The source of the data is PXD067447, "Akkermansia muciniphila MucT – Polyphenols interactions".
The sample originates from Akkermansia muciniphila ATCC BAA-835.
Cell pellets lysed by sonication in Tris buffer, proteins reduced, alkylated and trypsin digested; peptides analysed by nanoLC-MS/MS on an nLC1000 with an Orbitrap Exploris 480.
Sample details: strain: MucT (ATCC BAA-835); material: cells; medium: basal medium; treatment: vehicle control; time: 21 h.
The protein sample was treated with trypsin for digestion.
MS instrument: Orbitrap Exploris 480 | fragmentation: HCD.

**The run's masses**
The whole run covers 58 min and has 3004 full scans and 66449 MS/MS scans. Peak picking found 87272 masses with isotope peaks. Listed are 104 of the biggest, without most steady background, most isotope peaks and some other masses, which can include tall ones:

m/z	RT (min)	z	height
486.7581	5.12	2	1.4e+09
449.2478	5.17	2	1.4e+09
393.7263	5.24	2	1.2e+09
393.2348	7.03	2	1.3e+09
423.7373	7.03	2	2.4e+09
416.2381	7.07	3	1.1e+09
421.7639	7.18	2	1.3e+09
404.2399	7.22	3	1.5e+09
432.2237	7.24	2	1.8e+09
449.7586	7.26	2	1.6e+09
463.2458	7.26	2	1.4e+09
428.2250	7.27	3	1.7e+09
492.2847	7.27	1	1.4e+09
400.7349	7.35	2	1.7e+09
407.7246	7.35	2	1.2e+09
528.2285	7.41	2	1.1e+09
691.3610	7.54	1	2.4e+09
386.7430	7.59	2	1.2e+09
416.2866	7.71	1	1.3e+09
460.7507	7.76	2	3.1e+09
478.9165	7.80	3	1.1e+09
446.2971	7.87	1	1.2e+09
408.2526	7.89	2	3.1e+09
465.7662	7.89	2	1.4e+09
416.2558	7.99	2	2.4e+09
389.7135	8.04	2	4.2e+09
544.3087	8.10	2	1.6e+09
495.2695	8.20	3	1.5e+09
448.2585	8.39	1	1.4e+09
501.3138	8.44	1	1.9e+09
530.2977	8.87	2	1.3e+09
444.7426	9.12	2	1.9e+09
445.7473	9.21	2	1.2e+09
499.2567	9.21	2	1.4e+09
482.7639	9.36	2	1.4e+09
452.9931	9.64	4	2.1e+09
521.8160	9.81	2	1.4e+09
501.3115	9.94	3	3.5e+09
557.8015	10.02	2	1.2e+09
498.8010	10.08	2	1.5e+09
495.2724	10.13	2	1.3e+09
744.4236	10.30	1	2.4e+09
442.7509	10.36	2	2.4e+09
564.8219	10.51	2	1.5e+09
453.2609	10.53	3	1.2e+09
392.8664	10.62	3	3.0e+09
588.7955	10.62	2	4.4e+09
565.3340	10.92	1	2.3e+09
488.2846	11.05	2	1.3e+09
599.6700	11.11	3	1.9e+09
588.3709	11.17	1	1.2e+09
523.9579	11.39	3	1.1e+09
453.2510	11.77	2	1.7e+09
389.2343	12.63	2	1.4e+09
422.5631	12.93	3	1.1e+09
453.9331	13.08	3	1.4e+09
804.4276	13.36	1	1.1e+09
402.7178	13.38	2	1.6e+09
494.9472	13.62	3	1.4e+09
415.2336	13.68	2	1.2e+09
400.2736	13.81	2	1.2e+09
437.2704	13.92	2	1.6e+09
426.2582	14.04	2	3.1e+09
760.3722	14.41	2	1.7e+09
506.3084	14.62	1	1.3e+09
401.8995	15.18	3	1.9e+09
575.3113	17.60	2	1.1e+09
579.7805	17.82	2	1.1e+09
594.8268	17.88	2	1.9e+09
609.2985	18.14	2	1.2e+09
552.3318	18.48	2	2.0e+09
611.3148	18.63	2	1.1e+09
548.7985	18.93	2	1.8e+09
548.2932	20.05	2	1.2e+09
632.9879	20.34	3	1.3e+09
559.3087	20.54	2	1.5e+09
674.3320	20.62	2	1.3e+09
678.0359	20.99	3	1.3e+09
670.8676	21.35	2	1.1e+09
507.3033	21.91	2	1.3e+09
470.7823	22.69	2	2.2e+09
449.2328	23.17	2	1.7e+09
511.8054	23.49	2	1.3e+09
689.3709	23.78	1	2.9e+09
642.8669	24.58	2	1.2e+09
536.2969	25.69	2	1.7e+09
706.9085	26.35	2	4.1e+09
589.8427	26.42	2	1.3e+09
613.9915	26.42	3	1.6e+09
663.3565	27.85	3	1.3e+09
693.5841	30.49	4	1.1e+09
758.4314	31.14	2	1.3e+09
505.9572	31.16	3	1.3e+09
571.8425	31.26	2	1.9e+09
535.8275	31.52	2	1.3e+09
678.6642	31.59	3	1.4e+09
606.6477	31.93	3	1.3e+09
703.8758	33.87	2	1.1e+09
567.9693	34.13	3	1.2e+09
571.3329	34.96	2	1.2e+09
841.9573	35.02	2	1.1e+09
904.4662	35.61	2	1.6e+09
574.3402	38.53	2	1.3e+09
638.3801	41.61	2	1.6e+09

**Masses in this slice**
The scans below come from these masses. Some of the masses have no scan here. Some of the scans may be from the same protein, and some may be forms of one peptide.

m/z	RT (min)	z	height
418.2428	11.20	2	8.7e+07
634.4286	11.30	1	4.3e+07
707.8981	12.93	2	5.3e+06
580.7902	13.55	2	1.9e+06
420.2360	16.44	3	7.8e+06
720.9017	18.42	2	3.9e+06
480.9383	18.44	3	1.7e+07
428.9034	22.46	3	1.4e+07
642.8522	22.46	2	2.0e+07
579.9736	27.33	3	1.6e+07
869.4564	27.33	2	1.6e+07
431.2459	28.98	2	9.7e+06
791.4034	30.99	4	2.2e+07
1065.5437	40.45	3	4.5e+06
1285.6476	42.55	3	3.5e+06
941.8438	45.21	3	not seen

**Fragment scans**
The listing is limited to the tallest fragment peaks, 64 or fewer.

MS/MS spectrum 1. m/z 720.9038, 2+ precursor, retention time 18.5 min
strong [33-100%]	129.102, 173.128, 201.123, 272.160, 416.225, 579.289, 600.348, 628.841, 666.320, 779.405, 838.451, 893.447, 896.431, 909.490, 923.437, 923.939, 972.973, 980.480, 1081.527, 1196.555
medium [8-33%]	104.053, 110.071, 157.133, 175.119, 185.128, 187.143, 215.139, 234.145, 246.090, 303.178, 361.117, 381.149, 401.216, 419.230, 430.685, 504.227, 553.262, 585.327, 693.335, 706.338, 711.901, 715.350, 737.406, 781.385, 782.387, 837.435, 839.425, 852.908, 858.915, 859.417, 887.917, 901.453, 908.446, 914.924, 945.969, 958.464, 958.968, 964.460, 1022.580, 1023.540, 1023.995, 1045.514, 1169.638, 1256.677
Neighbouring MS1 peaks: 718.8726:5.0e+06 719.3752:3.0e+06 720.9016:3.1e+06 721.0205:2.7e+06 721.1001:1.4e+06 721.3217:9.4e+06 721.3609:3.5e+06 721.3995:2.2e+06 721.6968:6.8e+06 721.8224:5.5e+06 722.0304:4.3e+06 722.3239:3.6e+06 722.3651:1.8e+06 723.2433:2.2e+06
Marked peaks: y1 175.119, y5 600.348, y6 737.406, y7 838.451, y8 909.490, y9 1022.580, y10 1169.638, y10^2+ 585.327, y11 1256.677, y11^2+ 628.841, b2 185.128, b3 272.160, b4 419.230, b4-H2O 401.216, a2 157.133, p-H2O^2+ 711.901, H immonium 110.071
Call: AISFLATHPEAKR
Posterior probability: 99%
From: PDZ/DHR/GLGF domain protein (Amuc_0461, B2UNI7)
Another precursor seems to contribute: MNDTSNLSYPGSR, charge 2, m/z 721.32; its peaks: b2 246.090, b3 361.117, y4 416.225, y5 579.289, y6 666.320, y7 779.405, y8 893.447, y9 980.480, y10 1081.527, y11 1196.555

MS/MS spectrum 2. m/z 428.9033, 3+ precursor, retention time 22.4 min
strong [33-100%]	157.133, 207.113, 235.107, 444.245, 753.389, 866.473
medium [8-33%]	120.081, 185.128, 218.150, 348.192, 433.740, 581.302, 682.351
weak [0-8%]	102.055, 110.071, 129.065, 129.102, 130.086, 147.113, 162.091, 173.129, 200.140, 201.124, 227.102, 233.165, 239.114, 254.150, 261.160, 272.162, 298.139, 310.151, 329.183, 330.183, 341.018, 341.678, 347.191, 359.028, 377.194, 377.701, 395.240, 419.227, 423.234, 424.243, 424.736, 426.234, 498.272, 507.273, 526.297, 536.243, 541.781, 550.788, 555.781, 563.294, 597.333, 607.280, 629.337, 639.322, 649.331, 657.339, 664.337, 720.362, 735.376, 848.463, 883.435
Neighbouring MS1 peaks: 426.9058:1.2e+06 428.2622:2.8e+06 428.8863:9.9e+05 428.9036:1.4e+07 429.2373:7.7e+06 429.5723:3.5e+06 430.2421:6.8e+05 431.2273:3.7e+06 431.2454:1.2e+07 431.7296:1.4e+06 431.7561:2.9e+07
Relative to scan 1, the neutral mass is about 156.10 Da lighter. Shared peaks include scan 1's b2, b3 and b4. Shifted by that mass: that scan's y5 to 444.245 (y4 here), y6 to 581.302 (y5 here), y7 to 682.351 (y6 here), y8 to 753.389 (y7 here), y9 to 866.473 (y8 here).
Marked peaks: y1 147.113, y2 218.150, y3 347.191, y4 444.245, y5 581.302, y6 682.351, y6^2+ 341.678, y7 753.389, y7^2+ 377.194, y8 866.473, y8^2+ 433.740, y9^2+ 507.273, y10^2+ 550.788, b2 185.128, b3 272.162, b4 419.227, y1-H2O 129.102, y1-NH3 130.086, y2-H2O 200.140, y2-NH3 201.124, y3-H2O 329.183, y4-H2O 426.234, y5-H2O 563.294, y6-H2O 664.337, y7-H2O 735.376, y8-H2O 848.463, y8-H2O^2+ 424.736, y9-H2O^2+ 498.272, y10-H2O^2+ 541.781, b3-H2O 254.150, a2 157.133, int. SF-CO 207.113, int. PE 227.102, int. FL-CO 233.165, int. SF 235.107, int. TH 239.114, int. FL 261.160, int. PEA 298.139, int. ATH 310.151, int. ISF-H2O 330.183, int. ISF 348.192, int. LATH 423.234, E immonium 102.055, H immonium 110.071, F immonium 120.081
Call: AISFLATHPEAK
Posterior probability: 99%
From: PDZ/DHR/GLGF domain protein (Amuc_0461, B2UNI7)

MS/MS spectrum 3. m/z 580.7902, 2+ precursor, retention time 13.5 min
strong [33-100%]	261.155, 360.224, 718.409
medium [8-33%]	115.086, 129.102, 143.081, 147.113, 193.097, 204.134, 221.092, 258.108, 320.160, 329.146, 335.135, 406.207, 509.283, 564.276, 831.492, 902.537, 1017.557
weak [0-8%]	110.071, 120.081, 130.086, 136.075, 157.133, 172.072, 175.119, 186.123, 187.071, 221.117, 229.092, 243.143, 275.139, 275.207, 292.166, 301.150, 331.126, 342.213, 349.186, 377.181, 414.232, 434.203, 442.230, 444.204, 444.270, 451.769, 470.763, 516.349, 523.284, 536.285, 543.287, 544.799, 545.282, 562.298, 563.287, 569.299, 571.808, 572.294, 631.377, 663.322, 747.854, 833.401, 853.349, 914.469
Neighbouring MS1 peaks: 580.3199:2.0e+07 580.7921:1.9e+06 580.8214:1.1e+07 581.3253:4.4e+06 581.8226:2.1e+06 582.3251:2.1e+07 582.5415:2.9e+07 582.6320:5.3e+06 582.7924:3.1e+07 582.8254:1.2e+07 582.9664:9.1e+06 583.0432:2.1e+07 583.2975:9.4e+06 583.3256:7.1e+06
Marked peaks: y1 147.113, y5 569.299, y7 833.401, b2 172.072, b3 229.092, y1-H2O 129.102, y1-NH3 130.086, y3-H2O 301.150, y4-H2O 414.232, y8-H2O 914.469, H immonium 110.071, Y immonium 136.075
Call: NGGVTYHLGDK
Posterior probability: 90%
From: PDZ/DHR/GLGF domain protein (Amuc_0461, B2UNI7)
Another precursor seems to contribute: AADALSDQLKK, charge 2, m/z 580.32; its peaks: b2 143.081, b3 258.108, y2 275.207, b4 329.146, b5 442.230, y4 516.349, y5 631.377, y6 718.409, y7 831.492, y9 1017.557

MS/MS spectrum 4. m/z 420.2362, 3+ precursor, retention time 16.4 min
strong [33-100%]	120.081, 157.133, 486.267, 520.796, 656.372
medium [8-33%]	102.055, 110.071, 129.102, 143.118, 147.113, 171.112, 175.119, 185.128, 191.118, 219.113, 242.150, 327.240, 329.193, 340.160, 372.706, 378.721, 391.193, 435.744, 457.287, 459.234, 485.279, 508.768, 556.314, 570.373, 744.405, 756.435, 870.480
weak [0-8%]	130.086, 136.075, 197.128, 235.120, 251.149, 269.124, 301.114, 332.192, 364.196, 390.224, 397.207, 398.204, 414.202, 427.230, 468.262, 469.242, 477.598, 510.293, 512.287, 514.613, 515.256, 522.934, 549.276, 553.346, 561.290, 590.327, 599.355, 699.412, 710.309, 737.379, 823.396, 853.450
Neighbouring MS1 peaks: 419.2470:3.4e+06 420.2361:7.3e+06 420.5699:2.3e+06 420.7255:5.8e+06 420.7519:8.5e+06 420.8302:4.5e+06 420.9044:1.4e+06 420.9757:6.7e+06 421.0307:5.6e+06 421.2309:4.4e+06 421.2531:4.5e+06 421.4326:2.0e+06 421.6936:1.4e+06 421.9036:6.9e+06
Marked peaks: y1 175.119, y3 329.193, y4 457.287, y5 570.373, y6 699.412, y7 756.435, y7^2+ 378.721, y8 870.480, y8^2+ 435.744, y9^2+ 485.279, y10^2+ 520.796, y11^2+ 556.314, b2 219.113, y5-NH3 553.346, y8-NH3 853.450, y8-NH3^2+ 427.230, y10-NH3^2+ 512.287, a2 191.118, int. NGE 301.114, E immonium 102.055, F immonium 120.081
Call: FAAVNGELKPGR
Posterior probability: 99%
From: Kelch repeat-containing protein (Amuc_1425, B2UKX4)
Another precursor seems to contribute: AIGLPGNAK, charge 2, m/z 420.75; its peaks: y1 147.113, b2 185.128, b3 242.150, y3 332.192, y5 486.267, y6 599.355, y7 656.372

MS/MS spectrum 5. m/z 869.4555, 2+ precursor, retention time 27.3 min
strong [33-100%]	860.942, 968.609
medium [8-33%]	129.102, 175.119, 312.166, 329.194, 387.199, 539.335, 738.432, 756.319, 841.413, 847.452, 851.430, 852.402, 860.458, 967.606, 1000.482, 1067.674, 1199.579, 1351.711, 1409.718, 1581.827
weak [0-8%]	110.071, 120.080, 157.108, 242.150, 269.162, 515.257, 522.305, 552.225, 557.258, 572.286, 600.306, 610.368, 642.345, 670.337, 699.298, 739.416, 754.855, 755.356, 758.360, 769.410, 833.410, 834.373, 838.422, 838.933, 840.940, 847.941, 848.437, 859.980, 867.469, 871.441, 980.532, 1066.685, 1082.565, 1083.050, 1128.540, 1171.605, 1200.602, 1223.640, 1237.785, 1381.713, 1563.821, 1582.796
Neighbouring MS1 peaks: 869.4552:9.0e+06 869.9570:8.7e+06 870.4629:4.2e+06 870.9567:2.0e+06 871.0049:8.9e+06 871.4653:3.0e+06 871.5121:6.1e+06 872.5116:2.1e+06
Marked peaks: y1 175.119, y3 329.194, y5 539.335, y6 610.368, y7 738.432, y8 867.469, y11 1223.640, y12 1351.711, b3 387.199, b4 515.257, b5 572.286, b6 758.360, b7 871.441, b8 1000.482, b9 1128.540, b10 1199.579, b12 1409.718, y1-H2O 157.108, y3-NH3 312.166, y5-NH3 522.305, p-H2O^2+ 860.458, p-NH3^2+ 860.942
Call: RTEQGWLEQAPLPGR
Posterior probability: 99%
From: Kelch repeat-containing protein (Amuc_1425, B2UKX4)

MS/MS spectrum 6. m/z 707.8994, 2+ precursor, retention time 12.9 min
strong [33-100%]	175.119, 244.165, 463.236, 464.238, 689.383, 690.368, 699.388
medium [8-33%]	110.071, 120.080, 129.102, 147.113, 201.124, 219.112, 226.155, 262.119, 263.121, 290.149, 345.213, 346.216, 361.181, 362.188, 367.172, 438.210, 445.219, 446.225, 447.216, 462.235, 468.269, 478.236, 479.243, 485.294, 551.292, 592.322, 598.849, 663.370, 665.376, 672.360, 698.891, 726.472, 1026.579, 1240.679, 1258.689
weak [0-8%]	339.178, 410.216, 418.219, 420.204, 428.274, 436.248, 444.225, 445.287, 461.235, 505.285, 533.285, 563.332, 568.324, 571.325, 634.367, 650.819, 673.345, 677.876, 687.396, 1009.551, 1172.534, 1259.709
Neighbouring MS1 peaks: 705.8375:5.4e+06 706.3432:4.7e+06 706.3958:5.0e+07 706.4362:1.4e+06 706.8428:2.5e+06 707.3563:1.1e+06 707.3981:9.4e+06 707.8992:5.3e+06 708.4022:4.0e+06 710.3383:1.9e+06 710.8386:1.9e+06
Compared with scan 4, this peptide measures about 156.10 Da heavier. Recurring here: that scan's b2 and y1. Moved by the same mass, divided by the ion's charge: that scan's y3 to 485.294 (y4 here), y5 to 726.472 (y6 here), y8 to 1026.579 (y9 here), y9^2+ to 563.332 (y10^2+ here), y10^2+ to 598.849 (y11^2+ here).
Marked peaks: y1 175.119, y4 485.294, y6 726.472, y9 1026.579, y10^2+ 563.332, y11^2+ 598.849, y12^2+ 634.367, b2 219.112, b3 290.149, b12 1240.679, y4-NH3 468.269, b10-H2O 1009.551, p-H2O^2+ 698.891, p-NH3^2+ 699.388, F immonium 120.080
Call: FAAVNGELKPGRR
Posterior probability: 98%
From: Kelch repeat-containing protein (Amuc_1425, B2UKX4)

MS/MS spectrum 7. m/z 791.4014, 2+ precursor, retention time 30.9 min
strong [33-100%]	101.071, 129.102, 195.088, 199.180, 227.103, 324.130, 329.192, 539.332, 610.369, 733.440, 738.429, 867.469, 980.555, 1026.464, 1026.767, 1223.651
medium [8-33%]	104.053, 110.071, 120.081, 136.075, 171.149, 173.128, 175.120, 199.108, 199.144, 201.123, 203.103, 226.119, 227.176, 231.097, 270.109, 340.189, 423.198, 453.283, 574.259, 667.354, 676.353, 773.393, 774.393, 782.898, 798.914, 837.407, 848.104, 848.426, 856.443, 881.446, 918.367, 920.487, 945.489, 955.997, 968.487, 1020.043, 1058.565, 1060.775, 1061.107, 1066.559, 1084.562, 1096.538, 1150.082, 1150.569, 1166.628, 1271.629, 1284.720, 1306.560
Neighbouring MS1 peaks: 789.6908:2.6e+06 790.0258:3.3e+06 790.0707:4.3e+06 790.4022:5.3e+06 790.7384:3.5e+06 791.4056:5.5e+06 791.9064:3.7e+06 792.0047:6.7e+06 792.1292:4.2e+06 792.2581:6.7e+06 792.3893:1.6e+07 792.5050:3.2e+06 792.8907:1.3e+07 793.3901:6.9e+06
Relative to scan 5, this peptide measures about 156.11 Da lighter. Recurring here: that scan's y1, y3, y5, y6, y7, y8 and y11. Moved by the same mass: scan 5's b3 to 231.097 (b2 here).
Marked peaks: y1 175.120, y3 329.192, y5 539.332, y6 610.369, y7 738.429, y8 867.469, y9 980.555, y10 1166.628, y11 1223.651, y12^2+ 676.353, b2 231.097, y12-H2O^2+ 667.354, b9-NH3 1026.464, a2 203.103, p-NH3^2+ 782.898, Q immonium 101.071
Call: TEQGWLEQAPLPGR
Posterior probability: 90%
From: Kelch repeat-containing protein (Amuc_1425, B2UKX4)

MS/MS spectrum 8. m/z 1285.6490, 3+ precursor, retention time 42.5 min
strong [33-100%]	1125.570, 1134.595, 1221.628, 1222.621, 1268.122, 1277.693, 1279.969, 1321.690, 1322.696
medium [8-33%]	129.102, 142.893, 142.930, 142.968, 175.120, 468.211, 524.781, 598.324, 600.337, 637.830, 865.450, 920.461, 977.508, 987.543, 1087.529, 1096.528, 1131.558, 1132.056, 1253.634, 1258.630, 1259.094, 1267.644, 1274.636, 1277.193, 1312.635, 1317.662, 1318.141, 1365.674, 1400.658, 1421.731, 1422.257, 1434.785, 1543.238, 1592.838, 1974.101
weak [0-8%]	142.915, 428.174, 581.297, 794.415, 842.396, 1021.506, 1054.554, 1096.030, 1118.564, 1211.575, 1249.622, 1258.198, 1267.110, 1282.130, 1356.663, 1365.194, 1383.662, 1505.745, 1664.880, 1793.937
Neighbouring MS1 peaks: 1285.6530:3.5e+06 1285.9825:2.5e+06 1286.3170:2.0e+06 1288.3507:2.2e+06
Marked peaks: y1 175.120, y8 794.415, y9 865.450, y11 1125.570, y13 1321.690, y14 1434.785, y16 1592.838, y21^2+ 1118.564, b7 920.461, b8 1021.506, b9 1134.595, b10 1221.628, b18^2+ 1096.030, b19^2+ 1131.558, b22^2+ 1267.110, b24^2+ 1365.194, b18-NH3^2+ 1087.529, b22-NH3^2+ 1258.630, b24-NH3^2+ 1356.663, b18^2+ isotope 1096.528, b19^2+ isotope 1132.056, b10 isotope 1222.621, y13 isotope 1322.696
Call: TWTDRIFTLSPGENEWKEAGTLPVPYAYGASAGIR via the M+1 peak
Posterior probability: 65%
Next best: TWTDRIFTLSPGEN(+0.98)EWKEAGTLPVPYAYGASAGIR 15%
The extra dalton could be deamidation or an isotope peak.
From: Kelch repeat-containing protein (Amuc_1425, B2UKX4)

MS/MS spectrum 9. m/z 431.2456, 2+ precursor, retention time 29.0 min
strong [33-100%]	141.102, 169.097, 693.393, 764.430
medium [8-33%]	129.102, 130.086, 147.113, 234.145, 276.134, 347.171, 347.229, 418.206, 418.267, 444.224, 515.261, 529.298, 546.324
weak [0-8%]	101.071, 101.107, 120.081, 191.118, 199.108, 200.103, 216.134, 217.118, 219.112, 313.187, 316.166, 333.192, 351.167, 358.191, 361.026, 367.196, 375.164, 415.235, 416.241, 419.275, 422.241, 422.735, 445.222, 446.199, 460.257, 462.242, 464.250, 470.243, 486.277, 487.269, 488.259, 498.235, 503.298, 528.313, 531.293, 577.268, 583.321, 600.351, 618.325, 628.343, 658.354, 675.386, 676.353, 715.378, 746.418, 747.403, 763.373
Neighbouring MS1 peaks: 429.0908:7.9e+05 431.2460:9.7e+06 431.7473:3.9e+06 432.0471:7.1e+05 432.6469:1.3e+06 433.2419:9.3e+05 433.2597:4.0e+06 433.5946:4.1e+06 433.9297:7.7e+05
Marked peaks: none made
Call: unassigned

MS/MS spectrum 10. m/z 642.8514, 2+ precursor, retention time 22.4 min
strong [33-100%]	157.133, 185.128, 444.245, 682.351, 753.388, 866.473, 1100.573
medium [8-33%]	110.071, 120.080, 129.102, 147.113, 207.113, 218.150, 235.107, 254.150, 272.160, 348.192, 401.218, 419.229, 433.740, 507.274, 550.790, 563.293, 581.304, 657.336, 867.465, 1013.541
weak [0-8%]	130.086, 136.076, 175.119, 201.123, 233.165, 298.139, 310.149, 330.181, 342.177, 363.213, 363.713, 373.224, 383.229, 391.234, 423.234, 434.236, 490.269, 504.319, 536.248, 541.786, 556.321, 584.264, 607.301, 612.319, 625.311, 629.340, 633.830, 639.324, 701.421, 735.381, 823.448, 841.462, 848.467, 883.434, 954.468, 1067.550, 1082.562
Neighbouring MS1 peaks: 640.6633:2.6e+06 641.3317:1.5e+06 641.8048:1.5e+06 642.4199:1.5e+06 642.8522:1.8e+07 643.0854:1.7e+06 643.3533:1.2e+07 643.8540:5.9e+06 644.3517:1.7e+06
The same neutral mass as scan 2, in a different charge state and at about the same time. Shared peaks include scan 2's y4, y5, y6, y7, y8, y8^2+, y9^2+ and y10^2+.
Marked peaks: y1 147.113, y2 218.150, y4 444.245, y5 581.304, y6 682.351, y7 753.388, y8 866.473, y8^2+ 433.740, y9 1013.541, y9^2+ 507.274, y10 1100.573, y10^2+ 550.790, b2 185.128, b3 272.160, b4 419.229, b8 841.462, b10 1067.550, y1-H2O 129.102, y1-NH3 130.086, y2-NH3 201.123, y5-H2O 563.293, y7-H2O 735.381, y8-H2O 848.467, y10-H2O 1082.562, y10-H2O^2+ 541.786, b3-H2O 254.150, b4-H2O 401.218, b8-H2O 823.448, a2 157.133, a4 391.234, int. SF-CO 207.113, int. SF 235.107, int. PEA 298.139, int. ATH 310.149, int. ISF-H2O 330.181, int. ISF 348.192, int. LATH 423.234, H immonium 110.071, F immonium 120.080
Call: AISFLATHPEAK
Posterior probability: 99%
From: PDZ/DHR/GLGF domain protein (Amuc_0461, B2UNI7)

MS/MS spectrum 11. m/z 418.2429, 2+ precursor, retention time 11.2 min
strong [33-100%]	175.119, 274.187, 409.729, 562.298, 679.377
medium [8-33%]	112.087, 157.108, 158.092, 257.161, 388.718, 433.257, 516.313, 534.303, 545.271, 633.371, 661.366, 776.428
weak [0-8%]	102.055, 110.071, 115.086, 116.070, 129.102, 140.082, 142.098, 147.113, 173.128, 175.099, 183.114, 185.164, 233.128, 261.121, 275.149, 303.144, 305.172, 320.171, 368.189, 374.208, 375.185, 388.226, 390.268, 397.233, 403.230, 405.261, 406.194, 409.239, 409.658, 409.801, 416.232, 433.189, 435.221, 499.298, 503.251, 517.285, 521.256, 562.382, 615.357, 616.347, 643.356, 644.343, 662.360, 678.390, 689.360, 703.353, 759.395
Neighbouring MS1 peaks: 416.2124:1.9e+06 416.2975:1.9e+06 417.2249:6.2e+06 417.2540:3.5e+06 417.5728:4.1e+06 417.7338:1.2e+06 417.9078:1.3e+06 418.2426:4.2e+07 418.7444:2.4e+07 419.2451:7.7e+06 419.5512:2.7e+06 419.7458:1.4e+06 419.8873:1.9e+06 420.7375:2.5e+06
Marked peaks: none made
Call: unidentified

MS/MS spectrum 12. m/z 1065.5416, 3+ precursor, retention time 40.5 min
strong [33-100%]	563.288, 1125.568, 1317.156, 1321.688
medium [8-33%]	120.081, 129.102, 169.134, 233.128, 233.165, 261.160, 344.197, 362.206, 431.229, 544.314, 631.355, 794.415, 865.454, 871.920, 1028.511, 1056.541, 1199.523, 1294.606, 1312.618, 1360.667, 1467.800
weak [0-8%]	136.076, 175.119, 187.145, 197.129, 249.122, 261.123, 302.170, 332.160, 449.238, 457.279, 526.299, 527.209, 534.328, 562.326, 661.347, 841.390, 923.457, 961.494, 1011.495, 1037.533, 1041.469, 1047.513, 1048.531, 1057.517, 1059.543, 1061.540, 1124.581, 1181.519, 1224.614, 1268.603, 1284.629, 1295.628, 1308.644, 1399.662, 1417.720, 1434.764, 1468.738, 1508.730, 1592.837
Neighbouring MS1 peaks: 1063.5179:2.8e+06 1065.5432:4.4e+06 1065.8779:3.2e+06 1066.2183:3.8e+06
Marked peaks: y1 175.119, y7 631.355, y8 794.415, y9 865.454, y10 1028.511, y11 1125.568, y11^2+ 563.288, y13 1321.688, y13^2+ 661.347, y14 1434.764, y16 1592.837, y25^2+ 1317.156, y26^2+ 1360.667, b2 261.160, b3 362.206, b5 562.326, y10-NH3 1011.495, y25-NH3^2+ 1308.644, b3-H2O 344.197, b4-H2O 457.279, b5-H2O 544.314, b16-H2O^2+ 871.920, a2 233.165, a5 534.328, p-H2O^3+ 1059.543, int. PV-CO 169.134, int. PV 197.129, int. PY-CO 233.128, int. FT 249.122, int. PY 261.123, int. TLS 302.170, int. PYA 332.160, int. VPYA 431.229, int. FTLS 449.238, int. PGENE 527.209, F immonium 120.081, Y immonium 136.076
Call: IFTLSPGENEWKEAGTLPVPYAYGASAGIR
Posterior probability: 99%
From: Kelch repeat-containing protein (Amuc_1425, B2UKX4)

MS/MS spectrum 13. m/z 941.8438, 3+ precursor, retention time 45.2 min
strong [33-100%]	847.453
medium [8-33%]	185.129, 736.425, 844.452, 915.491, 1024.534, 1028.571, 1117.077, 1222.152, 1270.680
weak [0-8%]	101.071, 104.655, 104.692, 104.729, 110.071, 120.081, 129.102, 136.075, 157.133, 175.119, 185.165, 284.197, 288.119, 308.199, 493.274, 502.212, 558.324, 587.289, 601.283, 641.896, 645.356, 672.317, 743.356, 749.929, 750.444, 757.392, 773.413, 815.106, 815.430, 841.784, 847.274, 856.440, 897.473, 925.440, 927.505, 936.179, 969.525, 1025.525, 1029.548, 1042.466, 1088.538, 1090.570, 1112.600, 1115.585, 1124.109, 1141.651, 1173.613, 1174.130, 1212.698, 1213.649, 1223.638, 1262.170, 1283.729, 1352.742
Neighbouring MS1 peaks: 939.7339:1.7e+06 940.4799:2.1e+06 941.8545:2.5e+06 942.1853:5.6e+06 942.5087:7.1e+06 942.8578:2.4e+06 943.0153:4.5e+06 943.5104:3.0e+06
Marked peaks: y1 175.119, y12^2+ 641.896, y14^2+ 749.929, y18^2+ 1024.534, y20^2+ 1117.077, y21^2+ 1173.613, y22^2+ 1222.152, y23^2+ 1270.680, y23^3+ 847.453, b2 185.129, b3 284.197, y23-NH3^2+ 1262.170, b10-H2O 1029.548, b23-NH3^2+ 1223.638, a2 157.133, p-NH3^3+ 936.179, int. PPI 308.199, int. PPIGQ 493.274, Q immonium 101.071, Y immonium 136.075
Call: LAVPPIGQPC(+71.04)YDSENRLVGIVLGVSR
Posterior probability: 35%
From: PDZ/DHR/GLGF domain protein (Amuc_0461, B2UNI7), if the peptide is right

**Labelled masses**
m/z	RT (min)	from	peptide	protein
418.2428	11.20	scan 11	unknown	-
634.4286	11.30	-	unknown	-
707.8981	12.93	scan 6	FAAVNGELKPGRR	Kelch repeat-containing protein (B2UKX4)
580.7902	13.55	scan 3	NGGVTYHLGDK	PDZ/DHR/GLGF domain protein (B2UNI7)
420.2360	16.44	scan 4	FAAVNGELKPGR	Kelch repeat-containing protein (B2UKX4)
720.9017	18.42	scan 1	AISFLATHPEAKR	PDZ/DHR/GLGF domain protein (B2UNI7)
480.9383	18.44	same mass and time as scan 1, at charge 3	AISFLATHPEAKR	PDZ/DHR/GLGF domain protein (B2UNI7)
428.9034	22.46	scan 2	AISFLATHPEAK	PDZ/DHR/GLGF domain protein (B2UNI7)
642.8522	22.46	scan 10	AISFLATHPEAK	PDZ/DHR/GLGF domain protein (B2UNI7)
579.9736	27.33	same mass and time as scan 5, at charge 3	RTEQGWLEQAPLPGR	Kelch repeat-containing protein (B2UKX4)
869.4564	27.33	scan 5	RTEQGWLEQAPLPGR	Kelch repeat-containing protein (B2UKX4)
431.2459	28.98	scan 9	unknown	-
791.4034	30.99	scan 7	TEQGWLEQAPLPGR	Kelch repeat-containing protein (B2UKX4)
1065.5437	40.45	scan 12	IFTLSPGENEWKEAGTLPVPYAYGASAGIR	Kelch repeat-containing protein (B2UKX4)
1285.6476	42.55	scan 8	TWTDRIFTLSPGENEWKEAGTLPVPYAYGASAGIR via the M+1 peak (uncertain)	Kelch repeat-containing protein (B2UKX4)
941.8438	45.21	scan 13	LAVPPIGQPC(+71.04)YDSENRLVGIVLGVSR (only a guess)	PDZ/DHR/GLGF domain protein (B2UNI7), if the peptide is right

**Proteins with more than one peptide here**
- Scans 1, 2, 3 and 10: 3 peptides of PDZ/DHR/GLGF domain protein (Amuc_0461, B2UNI7). These scans cover residues 64-74 and 193-205 of its 291 residues. Scan 13 may belong here too.
- Scans 4, 5, 6, 7, 8 and 12: 6 peptides of Kelch repeat-containing protein (Amuc_1425, B2UKX4). These scans cover residues 52-86, 163-177 and 305-317 of its 327 residues.